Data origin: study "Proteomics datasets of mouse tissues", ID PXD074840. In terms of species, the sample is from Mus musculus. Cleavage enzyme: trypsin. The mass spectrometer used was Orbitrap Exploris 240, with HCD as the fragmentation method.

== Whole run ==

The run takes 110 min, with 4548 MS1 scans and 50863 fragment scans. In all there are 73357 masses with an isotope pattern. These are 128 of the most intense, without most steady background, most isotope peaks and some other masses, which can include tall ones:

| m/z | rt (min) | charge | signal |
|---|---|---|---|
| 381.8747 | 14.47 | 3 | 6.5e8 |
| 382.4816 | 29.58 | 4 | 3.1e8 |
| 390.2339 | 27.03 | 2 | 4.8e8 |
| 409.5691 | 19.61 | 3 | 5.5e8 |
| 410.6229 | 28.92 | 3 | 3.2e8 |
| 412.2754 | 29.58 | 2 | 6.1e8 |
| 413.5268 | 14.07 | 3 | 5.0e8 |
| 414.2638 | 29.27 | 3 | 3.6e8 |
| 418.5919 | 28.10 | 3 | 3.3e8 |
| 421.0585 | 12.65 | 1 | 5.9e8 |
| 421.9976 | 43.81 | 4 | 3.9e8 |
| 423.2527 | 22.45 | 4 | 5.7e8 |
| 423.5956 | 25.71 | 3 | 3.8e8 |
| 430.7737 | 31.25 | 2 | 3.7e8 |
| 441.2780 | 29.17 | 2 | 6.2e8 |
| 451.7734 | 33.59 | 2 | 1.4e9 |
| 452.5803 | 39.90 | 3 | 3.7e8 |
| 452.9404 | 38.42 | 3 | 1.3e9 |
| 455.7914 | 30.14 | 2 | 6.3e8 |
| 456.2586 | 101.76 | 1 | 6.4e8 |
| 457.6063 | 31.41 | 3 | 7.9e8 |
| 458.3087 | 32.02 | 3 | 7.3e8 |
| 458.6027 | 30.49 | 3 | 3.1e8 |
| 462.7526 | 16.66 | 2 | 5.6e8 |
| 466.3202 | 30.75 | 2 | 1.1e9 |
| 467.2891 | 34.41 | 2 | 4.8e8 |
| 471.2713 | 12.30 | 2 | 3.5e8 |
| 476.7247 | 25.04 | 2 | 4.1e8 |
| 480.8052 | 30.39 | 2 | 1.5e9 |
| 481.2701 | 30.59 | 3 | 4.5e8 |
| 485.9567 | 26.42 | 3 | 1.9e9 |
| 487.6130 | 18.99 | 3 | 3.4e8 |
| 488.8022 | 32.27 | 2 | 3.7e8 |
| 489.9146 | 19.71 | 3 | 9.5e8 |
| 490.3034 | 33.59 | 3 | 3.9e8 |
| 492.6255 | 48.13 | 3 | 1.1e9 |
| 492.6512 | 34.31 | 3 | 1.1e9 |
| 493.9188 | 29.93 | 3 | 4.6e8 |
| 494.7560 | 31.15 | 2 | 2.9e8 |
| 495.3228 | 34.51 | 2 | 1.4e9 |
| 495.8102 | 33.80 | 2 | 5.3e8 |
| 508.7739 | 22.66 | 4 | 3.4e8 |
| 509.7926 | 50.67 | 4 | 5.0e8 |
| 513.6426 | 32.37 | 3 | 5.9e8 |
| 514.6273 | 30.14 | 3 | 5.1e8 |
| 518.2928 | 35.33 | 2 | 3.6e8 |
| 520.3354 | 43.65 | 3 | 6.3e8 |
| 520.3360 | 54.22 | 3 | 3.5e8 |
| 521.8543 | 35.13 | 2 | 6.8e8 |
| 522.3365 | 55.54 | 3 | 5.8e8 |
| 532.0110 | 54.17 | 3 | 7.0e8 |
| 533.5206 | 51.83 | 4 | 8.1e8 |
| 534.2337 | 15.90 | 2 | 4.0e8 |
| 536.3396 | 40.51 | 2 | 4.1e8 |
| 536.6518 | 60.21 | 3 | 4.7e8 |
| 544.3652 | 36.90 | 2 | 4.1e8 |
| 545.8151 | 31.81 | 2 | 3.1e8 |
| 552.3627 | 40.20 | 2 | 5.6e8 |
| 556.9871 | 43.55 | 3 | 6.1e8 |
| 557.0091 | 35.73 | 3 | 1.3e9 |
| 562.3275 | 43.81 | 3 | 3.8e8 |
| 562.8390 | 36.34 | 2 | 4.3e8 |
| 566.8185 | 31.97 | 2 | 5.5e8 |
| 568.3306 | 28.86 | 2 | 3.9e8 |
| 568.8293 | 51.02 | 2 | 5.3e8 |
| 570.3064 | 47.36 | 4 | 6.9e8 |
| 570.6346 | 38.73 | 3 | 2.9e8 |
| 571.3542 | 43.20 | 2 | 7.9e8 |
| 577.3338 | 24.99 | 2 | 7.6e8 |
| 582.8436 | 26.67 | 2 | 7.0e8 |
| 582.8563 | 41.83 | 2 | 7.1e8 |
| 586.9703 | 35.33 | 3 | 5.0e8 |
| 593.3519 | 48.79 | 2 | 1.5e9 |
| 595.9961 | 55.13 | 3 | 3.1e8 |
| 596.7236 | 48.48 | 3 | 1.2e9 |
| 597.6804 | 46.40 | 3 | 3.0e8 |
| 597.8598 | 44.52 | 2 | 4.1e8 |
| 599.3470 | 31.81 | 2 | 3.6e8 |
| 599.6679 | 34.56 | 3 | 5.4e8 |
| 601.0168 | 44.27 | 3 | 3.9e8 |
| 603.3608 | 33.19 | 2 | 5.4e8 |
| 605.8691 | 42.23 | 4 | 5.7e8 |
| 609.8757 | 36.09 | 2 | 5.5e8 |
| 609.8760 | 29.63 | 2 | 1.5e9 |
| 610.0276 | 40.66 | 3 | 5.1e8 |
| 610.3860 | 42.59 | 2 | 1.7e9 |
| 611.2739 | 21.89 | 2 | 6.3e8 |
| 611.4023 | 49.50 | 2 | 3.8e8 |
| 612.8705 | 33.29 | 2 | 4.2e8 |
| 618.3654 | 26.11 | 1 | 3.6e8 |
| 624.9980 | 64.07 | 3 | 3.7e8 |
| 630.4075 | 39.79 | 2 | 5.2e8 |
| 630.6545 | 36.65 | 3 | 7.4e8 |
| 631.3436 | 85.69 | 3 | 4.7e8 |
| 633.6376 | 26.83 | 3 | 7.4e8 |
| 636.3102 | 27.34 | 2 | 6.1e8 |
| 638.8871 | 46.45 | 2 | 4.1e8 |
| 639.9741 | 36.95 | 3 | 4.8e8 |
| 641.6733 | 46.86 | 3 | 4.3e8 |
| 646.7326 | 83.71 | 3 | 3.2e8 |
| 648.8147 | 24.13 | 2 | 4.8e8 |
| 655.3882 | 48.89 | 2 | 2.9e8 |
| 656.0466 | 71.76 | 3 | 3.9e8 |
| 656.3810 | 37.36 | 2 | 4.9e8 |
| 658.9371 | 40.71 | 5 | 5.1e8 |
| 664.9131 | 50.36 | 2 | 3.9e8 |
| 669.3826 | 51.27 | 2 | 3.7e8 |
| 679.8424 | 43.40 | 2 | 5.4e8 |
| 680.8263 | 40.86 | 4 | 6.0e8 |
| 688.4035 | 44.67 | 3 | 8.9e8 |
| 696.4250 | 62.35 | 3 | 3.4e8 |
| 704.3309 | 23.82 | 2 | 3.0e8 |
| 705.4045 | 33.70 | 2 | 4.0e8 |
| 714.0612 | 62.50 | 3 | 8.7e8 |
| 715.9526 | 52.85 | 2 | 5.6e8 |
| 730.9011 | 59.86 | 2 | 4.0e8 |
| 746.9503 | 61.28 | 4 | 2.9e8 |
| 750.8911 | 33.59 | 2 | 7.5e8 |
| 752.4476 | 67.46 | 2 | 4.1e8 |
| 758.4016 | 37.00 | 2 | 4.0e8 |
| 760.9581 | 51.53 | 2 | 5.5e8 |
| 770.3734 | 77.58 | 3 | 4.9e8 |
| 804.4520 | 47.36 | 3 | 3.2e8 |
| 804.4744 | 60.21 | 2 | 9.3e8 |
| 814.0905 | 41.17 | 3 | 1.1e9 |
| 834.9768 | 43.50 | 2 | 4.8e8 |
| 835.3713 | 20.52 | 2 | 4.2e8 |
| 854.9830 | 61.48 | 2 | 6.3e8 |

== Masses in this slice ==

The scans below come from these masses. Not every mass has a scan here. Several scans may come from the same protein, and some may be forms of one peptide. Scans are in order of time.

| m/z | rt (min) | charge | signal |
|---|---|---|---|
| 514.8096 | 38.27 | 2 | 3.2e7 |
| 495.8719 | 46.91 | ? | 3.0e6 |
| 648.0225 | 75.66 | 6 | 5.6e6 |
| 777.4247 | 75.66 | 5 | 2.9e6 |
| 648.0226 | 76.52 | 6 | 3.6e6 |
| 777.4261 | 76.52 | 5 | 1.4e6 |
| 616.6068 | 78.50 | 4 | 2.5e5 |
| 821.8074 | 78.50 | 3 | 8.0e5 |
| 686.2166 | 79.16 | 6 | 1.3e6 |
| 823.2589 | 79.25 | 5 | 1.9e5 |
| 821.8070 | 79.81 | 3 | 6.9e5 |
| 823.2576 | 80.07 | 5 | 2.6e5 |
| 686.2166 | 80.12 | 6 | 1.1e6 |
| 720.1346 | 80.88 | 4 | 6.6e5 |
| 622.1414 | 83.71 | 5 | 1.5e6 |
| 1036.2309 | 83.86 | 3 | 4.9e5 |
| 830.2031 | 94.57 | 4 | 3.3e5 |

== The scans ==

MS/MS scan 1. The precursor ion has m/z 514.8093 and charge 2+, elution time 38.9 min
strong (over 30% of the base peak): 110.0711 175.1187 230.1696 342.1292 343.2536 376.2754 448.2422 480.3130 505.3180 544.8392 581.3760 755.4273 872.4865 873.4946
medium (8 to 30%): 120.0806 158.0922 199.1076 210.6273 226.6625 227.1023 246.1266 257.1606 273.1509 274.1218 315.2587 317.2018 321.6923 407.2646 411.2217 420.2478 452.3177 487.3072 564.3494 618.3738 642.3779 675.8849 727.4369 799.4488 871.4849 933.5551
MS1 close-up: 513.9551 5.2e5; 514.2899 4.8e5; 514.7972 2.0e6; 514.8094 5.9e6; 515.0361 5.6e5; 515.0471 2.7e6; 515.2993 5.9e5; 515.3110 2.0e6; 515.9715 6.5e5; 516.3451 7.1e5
Peak identities: [(175.1187, "y1 +R"), (581.3760, "y5"), (317.2018, "b1 +[TMT6plex]-S"), (448.2422, "b2 +M"), (755.4273, "b5 +PPI"), (158.0922, "y1-NH3"), (257.1606, "y2-NH3"), (564.3494, "y5-NH3"), (420.2478, "a2"), (727.4369, "a5"), (407.2646, "internal-PPIV"), (230.1696, "tag ion")]
What it could be: {"[TMT6plex]-SMPPIVR": "95%"}
Protein: Alpha-1-antitrypsin 1-4 (Serpina1d, Q00897)

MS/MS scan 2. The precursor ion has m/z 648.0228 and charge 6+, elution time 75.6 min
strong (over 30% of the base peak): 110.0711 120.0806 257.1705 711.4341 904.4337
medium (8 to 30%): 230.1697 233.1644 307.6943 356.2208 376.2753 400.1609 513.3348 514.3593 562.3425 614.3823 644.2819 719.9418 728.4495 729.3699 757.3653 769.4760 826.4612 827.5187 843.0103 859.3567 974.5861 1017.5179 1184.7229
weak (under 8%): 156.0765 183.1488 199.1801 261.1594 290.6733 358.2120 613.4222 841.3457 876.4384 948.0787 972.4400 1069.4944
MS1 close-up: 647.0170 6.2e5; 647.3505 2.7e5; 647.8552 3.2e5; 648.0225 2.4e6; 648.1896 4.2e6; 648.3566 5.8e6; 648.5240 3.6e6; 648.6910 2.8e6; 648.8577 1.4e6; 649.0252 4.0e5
Peak identities: [(376.2753, "y1 +K[TMT6plex]"), (513.3348, "y2 +H"), (257.1705, "y2²⁺"), (614.3823, "y3 +T"), (307.6943, "y3²⁺"), (711.4341, "y4 +P"), (356.2208, "y4²⁺"), (826.4612, "y5 +D"), (719.9418, "y9²⁺"), (769.4760, "y10²⁺ +V"), (843.0103, "y11²⁺ +F"), (562.3425, "y11³⁺"), (948.0787, "y13²⁺ +PI"), (400.1609, "b3 +FDH"), (644.2819, "b5 +PF"), (757.3653, "b6 +L"), (904.4337, "b7 +F"), (1017.5179, "b8 +I"), (729.3699, "a6"), (876.4384, "a7"), (233.1644, "internal-FL-CO"), (261.1594, "internal-FL"), (358.2120, "internal-PFL"), (613.4222, "internal-VGK[TMT6plex]V"), (110.0711, "Imm-H"), (120.0806, "Imm-F"), (230.1697, "tag ion")]
What it could be: {"FDHPFLFIIFEEHTQSPIFVGK[TMT6plex]VVDPTHK[TMT6plex]": "50%", "FDHPFLFIIFEEHTQSPLFVGK[TMT6plex]VVDPTHK[TMT6plex]": "50%"}
The sequence fits with Ile and with Leu.
Protein: Alpha-1-antitrypsin 1-4 (Serpina1d, Q00897) (or a close relative)

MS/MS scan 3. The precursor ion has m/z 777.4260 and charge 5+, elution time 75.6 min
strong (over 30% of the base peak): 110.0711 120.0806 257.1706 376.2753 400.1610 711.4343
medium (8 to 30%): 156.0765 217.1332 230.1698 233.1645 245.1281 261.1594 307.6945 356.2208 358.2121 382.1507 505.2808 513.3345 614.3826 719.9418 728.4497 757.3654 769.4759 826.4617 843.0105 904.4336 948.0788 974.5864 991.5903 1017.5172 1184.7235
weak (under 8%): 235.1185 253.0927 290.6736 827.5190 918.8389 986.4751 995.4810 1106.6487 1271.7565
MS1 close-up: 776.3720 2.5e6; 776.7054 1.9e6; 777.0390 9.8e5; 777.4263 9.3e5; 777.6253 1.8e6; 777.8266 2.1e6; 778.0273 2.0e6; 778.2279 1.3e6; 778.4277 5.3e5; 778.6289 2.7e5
Peak identities: [(376.2753, "y1 +K[TMT6plex]"), (513.3345, "y2 +H"), (257.1706, "y2²⁺"), (614.3826, "y3 +T"), (307.6945, "y3²⁺"), (711.4343, "y4 +P"), (356.2208, "y4²⁺"), (826.4617, "y5 +D"), (719.9418, "y9²⁺"), (769.4759, "y10²⁺ +V"), (843.0105, "y11²⁺ +F"), (948.0788, "y13²⁺ +PI"), (991.5903, "y14²⁺ +S"), (400.1610, "b3 +FDH"), (757.3654, "b6 +PFL"), (904.4336, "b7 +F"), (1017.5172, "b8 +I"), (382.1507, "b3-H2O"), (986.4751, "b16-NH3²⁺"), (217.1332, "internal-PF-CO"), (233.1645, "internal-FL-CO"), (235.1185, "internal-HP"), (245.1281, "internal-PF"), (253.0927, "internal-DH"), (261.1594, "internal-FL"), (358.2121, "internal-PFL"), (505.2808, "internal-PFLF"), (110.0711, "Imm-H"), (120.0806, "Imm-F"), (230.1698, "tag ion")]
What it could be: {"FDHPFLFIIFEEHTQSPIFVGK[TMT6plex]VVDPTHK[TMT6plex]": "50%", "FDHPFLFIIFEEHTQSPLFVGK[TMT6plex]VVDPTHK[TMT6plex]": "50%"}
The sequence fits with Ile and with Leu.
Protein: Alpha-1-antitrypsin 1-4 (Serpina1d, Q00897) (or a close relative)

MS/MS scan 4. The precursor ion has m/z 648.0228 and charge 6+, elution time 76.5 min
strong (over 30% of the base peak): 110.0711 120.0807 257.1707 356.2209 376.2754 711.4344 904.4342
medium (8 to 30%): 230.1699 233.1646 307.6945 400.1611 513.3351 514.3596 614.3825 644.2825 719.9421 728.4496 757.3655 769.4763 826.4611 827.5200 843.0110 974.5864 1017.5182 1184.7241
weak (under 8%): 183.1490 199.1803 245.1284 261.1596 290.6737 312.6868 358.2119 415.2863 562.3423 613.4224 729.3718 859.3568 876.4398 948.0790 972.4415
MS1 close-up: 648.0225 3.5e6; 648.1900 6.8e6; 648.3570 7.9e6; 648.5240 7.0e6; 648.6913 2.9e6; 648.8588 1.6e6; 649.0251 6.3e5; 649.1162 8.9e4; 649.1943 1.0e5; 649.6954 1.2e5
Peak identities: [(376.2754, "y1 +K[TMT6plex]"), (513.3351, "y2 +H"), (257.1707, "y2²⁺"), (614.3825, "y3 +T"), (307.6945, "y3²⁺"), (711.4344, "y4 +P"), (356.2209, "y4²⁺"), (826.4611, "y5 +D"), (719.9421, "y9²⁺"), (769.4763, "y10²⁺ +V"), (843.0110, "y11²⁺ +F"), (562.3423, "y11³⁺"), (948.0790, "y13²⁺ +PI"), (400.1611, "b3 +FDH"), (644.2825, "b5 +PF"), (757.3655, "b6 +L"), (904.4342, "b7 +F"), (1017.5182, "b8 +I"), (729.3718, "a6"), (876.4398, "a7"), (233.1646, "internal-FL-CO"), (245.1284, "internal-PF"), (261.1596, "internal-FL"), (358.2119, "internal-PFL"), (415.2863, "internal-GK[TMT6plex]"), (613.4224, "internal-VGK[TMT6plex]V"), (110.0711, "Imm-H"), (120.0807, "Imm-F"), (230.1699, "tag ion")]
What it could be: {"FDHPFLFIIFEEHTQSPIFVGK[TMT6plex]VVDPTHK[TMT6plex]": "50%", "FDHPFLFIIFEEHTQSPLFVGK[TMT6plex]VVDPTHK[TMT6plex]": "50%"}
The sequence fits with Ile and with Leu.
Protein: Alpha-1-antitrypsin 1-4 (Serpina1d, Q00897) (or a close relative)

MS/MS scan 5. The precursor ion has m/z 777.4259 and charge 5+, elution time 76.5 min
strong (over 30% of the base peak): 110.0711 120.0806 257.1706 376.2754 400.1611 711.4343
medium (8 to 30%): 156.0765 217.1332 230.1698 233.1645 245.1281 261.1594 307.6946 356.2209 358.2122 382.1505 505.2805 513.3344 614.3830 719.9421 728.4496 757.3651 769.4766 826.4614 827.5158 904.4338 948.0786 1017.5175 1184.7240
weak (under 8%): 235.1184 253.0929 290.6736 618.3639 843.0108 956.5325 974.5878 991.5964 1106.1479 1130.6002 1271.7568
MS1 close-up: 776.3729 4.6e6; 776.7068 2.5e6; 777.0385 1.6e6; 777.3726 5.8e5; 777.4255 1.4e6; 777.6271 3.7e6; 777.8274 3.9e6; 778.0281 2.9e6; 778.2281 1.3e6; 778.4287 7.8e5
Peak identities: [(376.2754, "y1 +K[TMT6plex]"), (513.3344, "y2 +H"), (257.1706, "y2²⁺"), (614.3830, "y3 +T"), (307.6946, "y3²⁺"), (711.4343, "y4 +P"), (356.2209, "y4²⁺"), (826.4614, "y5 +D"), (719.9421, "y9²⁺"), (769.4766, "y10²⁺ +V"), (843.0108, "y11²⁺ +F"), (948.0786, "y13²⁺ +PI"), (991.5964, "y14²⁺ +S"), (1106.1479, "y16²⁺ +TQ"), (400.1611, "b3 +FDH"), (757.3651, "b6 +PFL"), (904.4338, "b7 +F"), (1017.5175, "b8 +I"), (1130.6002, "b9 +I"), (382.1505, "b3-H2O"), (217.1332, "internal-PF-CO"), (233.1645, "internal-FL-CO"), (235.1184, "internal-HP"), (245.1281, "internal-PF"), (253.0929, "internal-DH"), (261.1594, "internal-FL"), (358.2122, "internal-PFL"), (505.2805, "internal-PFLF"), (618.3639, "internal-PFLFI"), (110.0711, "Imm-H"), (120.0806, "Imm-F"), (230.1698, "tag ion")]
What it could be: {"FDHPFLFIIFEEHTQSPIFVGK[TMT6plex]VVDPTHK[TMT6plex]": "50%", "FDHPFLFIIFEEHTQSPLFVGK[TMT6plex]VVDPTHK[TMT6plex]": "50%"}
The sequence fits with Ile and with Leu.
Protein: Alpha-1-antitrypsin 1-4 (Serpina1d, Q00897) (or a close relative)

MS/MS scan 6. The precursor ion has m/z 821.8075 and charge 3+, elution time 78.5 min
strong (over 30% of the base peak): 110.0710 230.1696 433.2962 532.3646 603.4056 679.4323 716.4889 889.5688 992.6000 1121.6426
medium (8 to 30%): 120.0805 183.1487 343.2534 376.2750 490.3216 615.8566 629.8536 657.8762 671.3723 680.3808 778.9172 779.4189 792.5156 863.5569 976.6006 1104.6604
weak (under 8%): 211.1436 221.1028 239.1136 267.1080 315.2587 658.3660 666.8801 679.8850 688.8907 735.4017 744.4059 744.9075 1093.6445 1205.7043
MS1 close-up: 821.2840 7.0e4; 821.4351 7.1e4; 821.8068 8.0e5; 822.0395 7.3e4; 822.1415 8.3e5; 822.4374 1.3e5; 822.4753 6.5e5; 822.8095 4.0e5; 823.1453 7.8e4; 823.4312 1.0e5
Peak identities: [(376.2750, "y1 +K[TMT6plex]"), (433.2962, "y2 +G"), (532.3646, "y3 +V"), (679.4323, "y4 +F"), (792.5156, "y5 +I"), (889.5688, "y6 +P"), (976.6006, "y7 +S"), (1104.6604, "y8 +Q"), (1205.7043, "y9 +T"), (343.2534, "b1 +[TMT6plex]-L"), (490.3216, "b2 +F"), (603.4056, "b3 +I"), (716.4889, "b4 +I"), (863.5569, "b5 +F"), (992.6000, "b6 +E"), (1121.6426, "b7 +E"), (629.8536, "b8²⁺ +H"), (680.3808, "b9²⁺ +T"), (744.4059, "b10²⁺ +Q"), (671.3723, "b9-H2O²⁺"), (735.4017, "b10-H2O²⁺"), (778.9172, "b11-H2O²⁺"), (315.2587, "a1"), (1093.6445, "a7"), (183.1487, "internal-PI-CO"), (211.1436, "internal-PI"), (221.1028, "internal-HT-H2O"), (239.1136, "internal-HT"), (267.1080, "internal-EH"), (110.0710, "Imm-H"), (120.0805, "Imm-F"), (230.1696, "tag ion"), (744.9075, "b10²⁺ iso1"), (779.4189, "b11-H2O²⁺ iso1")]
What it could be: {"[TMT6plex]-LFIIFEEHTQSPIFVGK[TMT6plex]": "50%", "[TMT6plex]-LFIIFEEHTQSPLFVGK[TMT6plex]": "50%"}
The sequence fits with Ile and with Leu.
Protein: Alpha-1-antitrypsin 1-4 (Serpina1d, Q00897) (or a close relative)

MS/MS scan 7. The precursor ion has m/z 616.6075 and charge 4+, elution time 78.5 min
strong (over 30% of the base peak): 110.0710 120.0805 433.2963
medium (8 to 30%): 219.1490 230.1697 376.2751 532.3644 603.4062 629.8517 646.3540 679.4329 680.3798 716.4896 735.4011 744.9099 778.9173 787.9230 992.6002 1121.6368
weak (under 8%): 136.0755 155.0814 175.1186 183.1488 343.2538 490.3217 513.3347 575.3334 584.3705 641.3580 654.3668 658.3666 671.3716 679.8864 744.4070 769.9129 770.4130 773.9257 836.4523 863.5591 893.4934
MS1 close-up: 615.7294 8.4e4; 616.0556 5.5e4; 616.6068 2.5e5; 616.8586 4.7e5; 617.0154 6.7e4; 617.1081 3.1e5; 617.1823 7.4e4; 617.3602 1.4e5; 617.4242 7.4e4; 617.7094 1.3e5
Peak identities: [(376.2751, "y1 +K[TMT6plex]"), (433.2963, "y2 +G"), (532.3644, "y3 +V"), (679.4329, "y4 +F"), (343.2538, "b1 +[TMT6plex]-L"), (490.3217, "b2 +F"), (603.4062, "b3 +I"), (716.4896, "b4 +I"), (863.5591, "b5 +F"), (992.6002, "b6 +E"), (1121.6368, "b7 +E"), (629.8517, "b8²⁺ +H"), (680.3798, "b9²⁺ +T"), (744.4070, "b10²⁺ +Q"), (787.9230, "b11²⁺ +S"), (836.4523, "b12²⁺ +P"), (671.3716, "b9-H2O²⁺"), (735.4011, "b10-H2O²⁺"), (778.9173, "b11-H2O²⁺"), (110.0710, "Imm-H"), (120.0805, "Imm-F"), (230.1697, "tag ion"), (744.9099, "b10²⁺ iso1")]
What it could be: {"[TMT6plex]-LFIIFEEHTQSPIFVGK[TMT6plex]": "50%", "[TMT6plex]-LFIIFEEHTQSPLFVGK[TMT6plex]": "50%"}
The sequence fits with Ile and with Leu.
Protein: Alpha-1-antitrypsin 1-4 (Serpina1d, Q00897) (or a close relative)

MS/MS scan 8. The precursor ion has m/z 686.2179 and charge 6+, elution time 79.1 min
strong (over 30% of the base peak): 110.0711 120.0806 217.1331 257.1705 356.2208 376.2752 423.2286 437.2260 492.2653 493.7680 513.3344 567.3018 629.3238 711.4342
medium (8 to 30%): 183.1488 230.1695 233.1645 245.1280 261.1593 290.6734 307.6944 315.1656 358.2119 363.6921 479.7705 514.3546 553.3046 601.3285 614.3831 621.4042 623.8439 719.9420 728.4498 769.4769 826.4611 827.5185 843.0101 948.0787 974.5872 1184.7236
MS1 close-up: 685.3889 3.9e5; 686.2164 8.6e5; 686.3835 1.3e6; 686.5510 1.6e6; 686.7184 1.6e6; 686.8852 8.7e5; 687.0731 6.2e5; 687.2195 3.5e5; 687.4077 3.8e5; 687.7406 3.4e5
Peak identities: [(376.2752, "y1 +K[TMT6plex]"), (513.3344, "y2 +H"), (257.1705, "y2²⁺"), (614.3831, "y3 +T"), (307.6944, "y3²⁺"), (711.4342, "y4 +P"), (356.2208, "y4²⁺"), (826.4611, "y5 +D"), (719.9420, "y9²⁺"), (769.4769, "y10²⁺ +V"), (843.0101, "y11²⁺ +F"), (948.0787, "y13²⁺ +PI"), (492.2653, "b2 +[TMT6plex]-FD"), (629.3238, "b3 +H"), (315.1656, "b3²⁺"), (363.6921, "b4²⁺ +P"), (437.2260, "b5²⁺ +F"), (493.7680, "b6²⁺ +L"), (567.3018, "b7²⁺ +F"), (623.8439, "b8²⁺ +I"), (601.3285, "a3"), (217.1331, "internal-PF-CO"), (233.1645, "internal-FL-CO"), (245.1280, "internal-PF"), (261.1593, "internal-FL"), (358.2119, "internal-PFL"), (514.3546, "internal-VGK[TMT6plex]"), (110.0711, "Imm-H"), (120.0806, "Imm-F"), (230.1695, "tag ion")]
What it could be: {"[TMT6plex]-FDHPFLFIIFEEHTQSPIFVGK[TMT6plex]VVDPTHK[TMT6plex]": "50%", "[TMT6plex]-FDHPFLFIIFEEHTQSPLFVGK[TMT6plex]VVDPTHK[TMT6plex]": "50%"}
The sequence fits with Ile and with Leu.
Protein: Alpha-1-antitrypsin 1-4 (Serpina1d, Q00897) (or a close relative)

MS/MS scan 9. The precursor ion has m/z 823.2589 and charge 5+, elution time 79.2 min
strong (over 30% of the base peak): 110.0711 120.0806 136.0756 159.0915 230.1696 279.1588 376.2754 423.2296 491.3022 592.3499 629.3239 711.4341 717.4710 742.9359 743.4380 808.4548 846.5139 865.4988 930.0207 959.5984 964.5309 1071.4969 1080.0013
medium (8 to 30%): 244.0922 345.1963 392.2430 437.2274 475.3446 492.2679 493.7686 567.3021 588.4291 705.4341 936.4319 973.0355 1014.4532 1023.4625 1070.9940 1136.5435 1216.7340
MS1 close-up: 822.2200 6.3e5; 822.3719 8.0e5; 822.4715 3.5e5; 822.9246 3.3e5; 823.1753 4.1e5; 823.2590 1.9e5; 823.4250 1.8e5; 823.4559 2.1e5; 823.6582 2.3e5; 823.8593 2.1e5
Peak identities: [(376.2754, "y1 +K[TMT6plex]"), (711.4341, "y4 +PTH"), (492.2679, "b2 +[TMT6plex]-FD"), (629.3239, "b3 +H"), (437.2274, "b5²⁺ +PF"), (493.7686, "b6²⁺ +L"), (567.3021, "b7²⁺ +F"), (808.4548, "y5-H2O"), (110.0711, "Imm-H"), (120.0806, "Imm-F"), (230.1696, "tag ion")]
What it could be: {"[TMT6plex]-FDHPFLFIIFEEHTQSPIFVGK[TMT6plex]VVDPTHK[TMT6plex]": "45%", "[TMT6plex]-FDHPFLFIIFEEHTQSPLFVGK[TMT6plex]VVDPTHK[TMT6plex]": "45%"}
The sequence fits with Ile and with Leu.
Protein: Alpha-1-antitrypsin 1-4 (Serpina1d, Q00897) (or a close relative)

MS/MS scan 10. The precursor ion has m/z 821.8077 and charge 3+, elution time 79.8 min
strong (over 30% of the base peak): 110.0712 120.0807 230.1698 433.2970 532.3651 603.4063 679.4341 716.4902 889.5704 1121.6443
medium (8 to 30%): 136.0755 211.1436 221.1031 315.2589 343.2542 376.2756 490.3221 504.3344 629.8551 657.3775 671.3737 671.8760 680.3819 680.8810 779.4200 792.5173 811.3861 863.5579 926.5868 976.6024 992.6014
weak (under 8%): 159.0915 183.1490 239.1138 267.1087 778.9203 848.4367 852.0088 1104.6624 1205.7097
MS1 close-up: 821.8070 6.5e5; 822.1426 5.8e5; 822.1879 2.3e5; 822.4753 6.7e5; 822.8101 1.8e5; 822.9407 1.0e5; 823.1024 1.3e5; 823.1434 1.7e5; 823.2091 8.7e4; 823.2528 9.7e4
Peak identities: [(376.2756, "y1 +K[TMT6plex]"), (433.2970, "y2 +G"), (532.3651, "y3 +V"), (679.4341, "y4 +F"), (792.5173, "y5 +I"), (889.5704, "y6 +P"), (976.6024, "y7 +S"), (1104.6624, "y8 +Q"), (1205.7097, "y9 +T"), (343.2542, "b1 +[TMT6plex]-L"), (490.3221, "b2 +F"), (603.4063, "b3 +I"), (716.4902, "b4 +I"), (863.5579, "b5 +F"), (992.6014, "b6 +E"), (1121.6443, "b7 +E"), (629.8551, "b8²⁺ +H"), (680.3819, "b9²⁺ +T"), (671.3737, "b9-H2O²⁺"), (778.9203, "b11-H2O²⁺"), (315.2589, "a1"), (183.1490, "internal-PI-CO"), (211.1436, "internal-PI"), (221.1031, "internal-HT-H2O"), (239.1138, "internal-HT"), (267.1087, "internal-EH"), (110.0712, "Imm-H"), (120.0807, "Imm-F"), (230.1698, "tag ion"), (680.8810, "b9²⁺ iso1"), (779.4200, "b11-H2O²⁺ iso1")]
What it could be: {"[TMT6plex]-LFIIFEEHTQSPIFVGK[TMT6plex]": "50%", "[TMT6plex]-LFIIFEEHTQSPLFVGK[TMT6plex]": "50%"}
The sequence fits with Ile and with Leu.
Protein: Alpha-1-antitrypsin 1-4 (Serpina1d, Q00897) (or a close relative)

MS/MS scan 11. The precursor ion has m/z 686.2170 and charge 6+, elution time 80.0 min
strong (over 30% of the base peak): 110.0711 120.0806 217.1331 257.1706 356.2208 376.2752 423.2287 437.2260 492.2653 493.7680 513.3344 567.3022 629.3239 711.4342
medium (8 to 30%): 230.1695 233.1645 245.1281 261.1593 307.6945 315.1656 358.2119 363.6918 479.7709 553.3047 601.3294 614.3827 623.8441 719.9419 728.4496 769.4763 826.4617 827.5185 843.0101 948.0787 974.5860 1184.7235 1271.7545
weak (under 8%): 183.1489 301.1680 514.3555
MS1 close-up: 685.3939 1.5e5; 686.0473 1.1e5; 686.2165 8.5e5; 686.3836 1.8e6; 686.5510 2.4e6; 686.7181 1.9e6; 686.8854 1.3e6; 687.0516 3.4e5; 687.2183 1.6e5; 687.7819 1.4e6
Peak identities: [(376.2752, "y1 +K[TMT6plex]"), (513.3344, "y2 +H"), (257.1706, "y2²⁺"), (614.3827, "y3 +T"), (307.6945, "y3²⁺"), (711.4342, "y4 +P"), (356.2208, "y4²⁺"), (826.4617, "y5 +D"), (719.9419, "y9²⁺"), (769.4763, "y10²⁺ +V"), (843.0101, "y11²⁺ +F"), (948.0787, "y13²⁺ +PI"), (492.2653, "b2 +[TMT6plex]-FD"), (629.3239, "b3 +H"), (315.1656, "b3²⁺"), (363.6918, "b4²⁺ +P"), (437.2260, "b5²⁺ +F"), (493.7680, "b6²⁺ +L"), (567.3022, "b7²⁺ +F"), (623.8441, "b8²⁺ +I"), (601.3294, "a3"), (217.1331, "internal-PF-CO"), (233.1645, "internal-FL-CO"), (245.1281, "internal-PF"), (261.1593, "internal-FL"), (358.2119, "internal-PFL"), (514.3555, "internal-VGK[TMT6plex]"), (110.0711, "Imm-H"), (120.0806, "Imm-F"), (230.1695, "tag ion")]
What it could be: {"[TMT6plex]-FDHPFLFIIFEEHTQSPIFVGK[TMT6plex]VVDPTHK[TMT6plex]": "50%", "[TMT6plex]-FDHPFLFIIFEEHTQSPLFVGK[TMT6plex]VVDPTHK[TMT6plex]": "50%"}
The sequence fits with Ile and with Leu.
Protein: Alpha-1-antitrypsin 1-4 (Serpina1d, Q00897) (or a close relative)

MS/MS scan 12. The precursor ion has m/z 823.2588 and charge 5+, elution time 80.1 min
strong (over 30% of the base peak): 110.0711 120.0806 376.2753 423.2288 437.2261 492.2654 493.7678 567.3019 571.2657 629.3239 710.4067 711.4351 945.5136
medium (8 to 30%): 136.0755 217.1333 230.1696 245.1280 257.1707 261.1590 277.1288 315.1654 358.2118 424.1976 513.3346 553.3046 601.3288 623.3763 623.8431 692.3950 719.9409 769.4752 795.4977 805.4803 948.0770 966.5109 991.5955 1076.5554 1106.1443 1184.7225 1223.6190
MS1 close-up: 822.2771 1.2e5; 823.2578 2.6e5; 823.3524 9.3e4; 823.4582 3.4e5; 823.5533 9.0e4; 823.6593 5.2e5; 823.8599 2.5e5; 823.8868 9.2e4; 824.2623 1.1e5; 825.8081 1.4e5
Peak identities: [(376.2753, "y1 +K[TMT6plex]"), (513.3346, "y2 +H"), (257.1707, "y2²⁺"), (711.4351, "y4 +PT"), (719.9409, "y9²⁺"), (769.4752, "y10²⁺ +V"), (948.0770, "y13²⁺ +PIF"), (991.5955, "y14²⁺ +S"), (1106.1443, "y16²⁺ +TQ"), (492.2654, "b2 +[TMT6plex]-FD"), (629.3239, "b3 +H"), (315.1654, "b3²⁺"), (437.2261, "b5²⁺ +PF"), (493.7678, "b6²⁺ +L"), (567.3019, "b7²⁺ +F"), (623.8431, "b8²⁺ +I"), (601.3288, "a3"), (217.1333, "internal-PF-CO"), (245.1280, "internal-PF"), (261.1590, "internal-FL"), (358.2118, "internal-PFL"), (110.0711, "Imm-H"), (120.0806, "Imm-F"), (230.1696, "tag ion")]
What it could be: {"[TMT6plex]-FDHPFLFIIFEEHTQSPIFVGK[TMT6plex]VVDPTHK[TMT6plex]": "50%", "[TMT6plex]-FDHPFLFIIFEEHTQSPLFVGK[TMT6plex]VVDPTHK[TMT6plex]": "50%"}
The sequence fits with Ile and with Leu.
Protein: Alpha-1-antitrypsin 1-4 (Serpina1d, Q00897) (or a close relative)

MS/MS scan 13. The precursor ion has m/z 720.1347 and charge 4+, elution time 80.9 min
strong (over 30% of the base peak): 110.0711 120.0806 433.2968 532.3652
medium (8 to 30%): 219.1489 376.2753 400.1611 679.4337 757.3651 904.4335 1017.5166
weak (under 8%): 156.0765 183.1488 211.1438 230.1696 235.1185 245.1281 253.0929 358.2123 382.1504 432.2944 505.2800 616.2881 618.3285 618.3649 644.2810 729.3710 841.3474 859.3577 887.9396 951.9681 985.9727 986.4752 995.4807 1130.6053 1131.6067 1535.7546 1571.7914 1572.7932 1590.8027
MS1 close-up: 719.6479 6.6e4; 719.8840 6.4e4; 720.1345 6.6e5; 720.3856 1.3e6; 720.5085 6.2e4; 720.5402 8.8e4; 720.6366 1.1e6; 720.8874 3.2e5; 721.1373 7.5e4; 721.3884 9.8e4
Peak identities: [(376.2753, "y1 +K[TMT6plex]"), (433.2968, "y2 +G"), (532.3652, "y3 +V"), (679.4337, "y4 +F"), (400.1611, "b3 +FDH"), (644.2810, "b5 +PF"), (757.3651, "b6 +L"), (904.4335, "b7 +F"), (1017.5166, "b8 +I"), (1130.6053, "b9 +I"), (1535.7546, "b12 +FEE"), (382.1504, "b3-H2O"), (985.9727, "b16-H2O²⁺"), (986.4752, "b16-NH3²⁺"), (616.2881, "a5"), (729.3710, "a6"), (183.1488, "internal-PI-CO"), (211.1438, "internal-PI"), (235.1185, "internal-HP"), (245.1281, "internal-PF"), (253.0929, "internal-DH"), (358.2123, "internal-PFL"), (505.2800, "internal-PFLF"), (618.3649, "internal-PFLFI"), (110.0711, "Imm-H"), (120.0806, "Imm-F"), (230.1696, "tag ion"), (1131.6067, "b9 iso1")]
What it could be: {"FDHPFLFIIFEEHTQSPIFVGK[TMT6plex]": "50%", "FDHPFLFIIFEEHTQSPLFVGK[TMT6plex]": "50%"}
The sequence fits with Ile and with Leu.
Protein: Alpha-1-antitrypsin 1-4 (Serpina1d, Q00897) (or a close relative)

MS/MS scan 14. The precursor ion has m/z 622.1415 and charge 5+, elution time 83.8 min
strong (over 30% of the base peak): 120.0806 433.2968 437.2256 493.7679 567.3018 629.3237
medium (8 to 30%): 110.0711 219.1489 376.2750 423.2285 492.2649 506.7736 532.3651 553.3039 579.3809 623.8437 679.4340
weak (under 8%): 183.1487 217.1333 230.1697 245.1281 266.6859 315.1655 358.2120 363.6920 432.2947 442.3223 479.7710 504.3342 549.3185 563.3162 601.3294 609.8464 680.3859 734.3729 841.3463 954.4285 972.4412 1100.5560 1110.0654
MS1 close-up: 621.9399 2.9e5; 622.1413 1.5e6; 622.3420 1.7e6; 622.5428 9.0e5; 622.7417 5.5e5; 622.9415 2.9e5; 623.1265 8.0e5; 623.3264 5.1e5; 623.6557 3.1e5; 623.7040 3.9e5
Peak identities: [(376.2750, "y1 +K[TMT6plex]"), (433.2968, "y2 +G"), (532.3651, "y3 +V"), (266.6859, "y3²⁺"), (679.4340, "y4 +F"), (492.2649, "b2 +[TMT6plex]-FD"), (629.3237, "b3 +H"), (315.1655, "b3²⁺"), (363.6920, "b4²⁺ +P"), (437.2256, "b5²⁺ +F"), (493.7679, "b6²⁺ +L"), (567.3018, "b7²⁺ +F"), (623.8437, "b8²⁺ +I"), (680.3859, "b9²⁺ +I"), (1100.5560, "b16-H2O²⁺"), (601.3294, "a3"), (217.1333, "internal-PF-CO"), (245.1281, "internal-PF"), (358.2120, "internal-PFL"), (110.0711, "Imm-H"), (120.0806, "Imm-F"), (230.1697, "tag ion")]
What it could be: {"[TMT6plex]-FDHPFLFIIFEEHTQSPIFVGK[TMT6plex]": "50%", "[TMT6plex]-FDHPFLFIIFEEHTQSPLFVGK[TMT6plex]": "50%"}
The sequence fits with Ile and with Leu.
Protein: Alpha-1-antitrypsin 1-4 (Serpina1d, Q00897) (or a close relative)

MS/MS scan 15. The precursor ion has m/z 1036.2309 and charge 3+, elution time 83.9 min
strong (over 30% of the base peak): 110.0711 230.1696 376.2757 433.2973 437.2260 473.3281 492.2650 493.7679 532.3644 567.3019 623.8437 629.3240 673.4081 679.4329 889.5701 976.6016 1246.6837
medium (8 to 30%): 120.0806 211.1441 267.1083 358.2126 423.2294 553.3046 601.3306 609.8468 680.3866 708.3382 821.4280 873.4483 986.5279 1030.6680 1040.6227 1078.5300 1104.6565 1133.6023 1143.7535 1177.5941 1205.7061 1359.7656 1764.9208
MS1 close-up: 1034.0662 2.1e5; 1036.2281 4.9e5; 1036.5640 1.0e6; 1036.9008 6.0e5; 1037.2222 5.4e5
Peak identities: [(376.2757, "y1 +K[TMT6plex]"), (433.2973, "y2 +G"), (532.3644, "y3 +V"), (679.4329, "y4 +F"), (889.5701, "y6 +PI"), (976.6016, "y7 +S"), (1104.6565, "y8 +Q"), (1205.7061, "y9 +T"), (492.2650, "b2 +[TMT6plex]-FD"), (629.3240, "b3 +H"), (873.4483, "b5 +PF"), (437.2260, "b5²⁺"), (986.5279, "b6 +L"), (493.7679, "b6²⁺"), (1133.6023, "b7 +F"), (567.3019, "b7²⁺"), (1246.6837, "b8 +I"), (623.8437, "b8²⁺"), (1359.7656, "b9 +I"), (680.3866, "b9²⁺"), (1764.9208, "b12 +FEE"), (601.3306, "a3"), (211.1441, "internal-PI"), (267.1083, "internal-EH"), (358.2126, "internal-PFL"), (110.0711, "Imm-H"), (120.0806, "Imm-F"), (230.1696, "tag ion")]
What it could be: {"[TMT6plex]-FDHPFLFIIFEEHTQSPIFVGK[TMT6plex]": "50%", "[TMT6plex]-FDHPFLFIIFEEHTQSPLFVGK[TMT6plex]": "50%"}
The sequence fits with Ile and with Leu.
Protein: Alpha-1-antitrypsin 1-4 (Serpina1d, Q00897) (or a close relative)

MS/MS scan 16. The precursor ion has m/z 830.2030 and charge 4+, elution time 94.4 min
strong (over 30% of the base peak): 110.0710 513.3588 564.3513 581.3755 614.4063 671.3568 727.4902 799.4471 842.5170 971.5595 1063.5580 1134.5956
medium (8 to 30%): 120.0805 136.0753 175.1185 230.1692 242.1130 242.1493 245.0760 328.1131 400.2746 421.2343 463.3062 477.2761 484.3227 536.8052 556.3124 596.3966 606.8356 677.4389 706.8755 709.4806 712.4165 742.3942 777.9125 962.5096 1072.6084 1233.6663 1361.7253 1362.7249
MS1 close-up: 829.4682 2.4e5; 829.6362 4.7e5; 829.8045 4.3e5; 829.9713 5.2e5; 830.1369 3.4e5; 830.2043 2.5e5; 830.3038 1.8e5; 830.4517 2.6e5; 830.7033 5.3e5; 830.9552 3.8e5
Peak identities: [(175.1185, "y1 +R"), (484.3227, "y4 +PIV"), (581.3755, "y5 +P"), (712.4165, "y6 +M"), (799.4471, "y7 +S"), (962.5096, "y8 +Y"), (1063.5580, "y9 +T"), (1134.5956, "y10 +A"), (1233.6663, "y11 +V"), (1361.7253, "y12 +Q"), (400.2746, "b2 +[TMT6plex]-AV"), (513.3588, "b3 +L"), (614.4063, "b4 +T"), (727.4902, "b5 +I"), (842.5170, "b6 +D"), (971.5595, "b7 +E"), (1072.6084, "b8 +T"), (564.3513, "y5-NH3"), (596.3966, "b4-H2O"), (709.4806, "b5-H2O"), (242.1493, "internal-LQ"), (245.0760, "internal-DE"), (136.0753, "Imm-Y"), (230.1692, "tag ion"), (1362.7249, "y12 iso1")]
What it could be: {"[TMT6plex]-AVLTIDETGTEAAAATVLQVATYSMPPIVR": "99%"}
Protein: Alpha-1-antitrypsin 1-4 (Serpina1d, Q00897)

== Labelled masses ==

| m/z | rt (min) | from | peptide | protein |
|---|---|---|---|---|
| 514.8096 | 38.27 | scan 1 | [TMT6plex]-SMPPIVR | Serpina1d |
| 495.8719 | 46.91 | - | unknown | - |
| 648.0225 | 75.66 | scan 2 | FDHPFLFIIFEEHTQSPIFVGK[TMT6plex]VVDPTHK[TMT6plex] (I or L uncertain) | Serpina1d (or a close relative) |
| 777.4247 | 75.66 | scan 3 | FDHPFLFIIFEEHTQSPIFVGK[TMT6plex]VVDPTHK[TMT6plex] (I or L uncertain) | Serpina1d (or a close relative) |
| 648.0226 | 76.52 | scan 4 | FDHPFLFIIFEEHTQSPIFVGK[TMT6plex]VVDPTHK[TMT6plex] (I or L uncertain) | Serpina1d (or a close relative) |
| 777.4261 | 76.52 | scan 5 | FDHPFLFIIFEEHTQSPIFVGK[TMT6plex]VVDPTHK[TMT6plex] (I or L uncertain) | Serpina1d (or a close relative) |
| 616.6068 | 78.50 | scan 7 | [TMT6plex]-LFIIFEEHTQSPIFVGK[TMT6plex] (I or L uncertain) | Serpina1d (or a close relative) |
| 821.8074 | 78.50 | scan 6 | [TMT6plex]-LFIIFEEHTQSPIFVGK[TMT6plex] (I or L uncertain) | Serpina1d (or a close relative) |
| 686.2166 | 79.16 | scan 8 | [TMT6plex]-FDHPFLFIIFEEHTQSPIFVGK[TMT6plex]VVDPTHK[TMT6plex] (I or L uncertain) | Serpina1d (or a close relative) |
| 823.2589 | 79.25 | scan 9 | [TMT6plex]-FDHPFLFIIFEEHTQSPIFVGK[TMT6plex]VVDPTHK[TMT6plex] (I or L uncertain) | Serpina1d (or a close relative) |
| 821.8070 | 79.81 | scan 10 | [TMT6plex]-LFIIFEEHTQSPIFVGK[TMT6plex] (I or L uncertain) | Serpina1d (or a close relative) |
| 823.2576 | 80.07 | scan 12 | [TMT6plex]-FDHPFLFIIFEEHTQSPIFVGK[TMT6plex]VVDPTHK[TMT6plex] (I or L uncertain) | Serpina1d (or a close relative) |
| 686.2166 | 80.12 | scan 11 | [TMT6plex]-FDHPFLFIIFEEHTQSPIFVGK[TMT6plex]VVDPTHK[TMT6plex] (I or L uncertain) | Serpina1d (or a close relative) |
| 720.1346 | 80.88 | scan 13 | FDHPFLFIIFEEHTQSPIFVGK[TMT6plex] (I or L uncertain) | Serpina1d (or a close relative) |
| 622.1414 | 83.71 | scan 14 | [TMT6plex]-FDHPFLFIIFEEHTQSPIFVGK[TMT6plex] (I or L uncertain) | Serpina1d (or a close relative) |
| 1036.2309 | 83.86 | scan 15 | [TMT6plex]-FDHPFLFIIFEEHTQSPIFVGK[TMT6plex] (I or L uncertain) | Serpina1d (or a close relative) |
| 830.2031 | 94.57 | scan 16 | [TMT6plex]-AVLTIDETGTEAAAATVLQVATYSMPPIVR | Serpina1d |

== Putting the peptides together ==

- Scans 1, 2, 3, 4, 5, 6, 7, 8, 9, 10, 11, 12, 13, 14, 15 and 16: 5 peptides of Alpha-1-antitrypsin 1-4 (Serpina1d, Q00897). These scans cover residues 355-413 of its 413 residues. 3 of the peptides could also come from a close relative.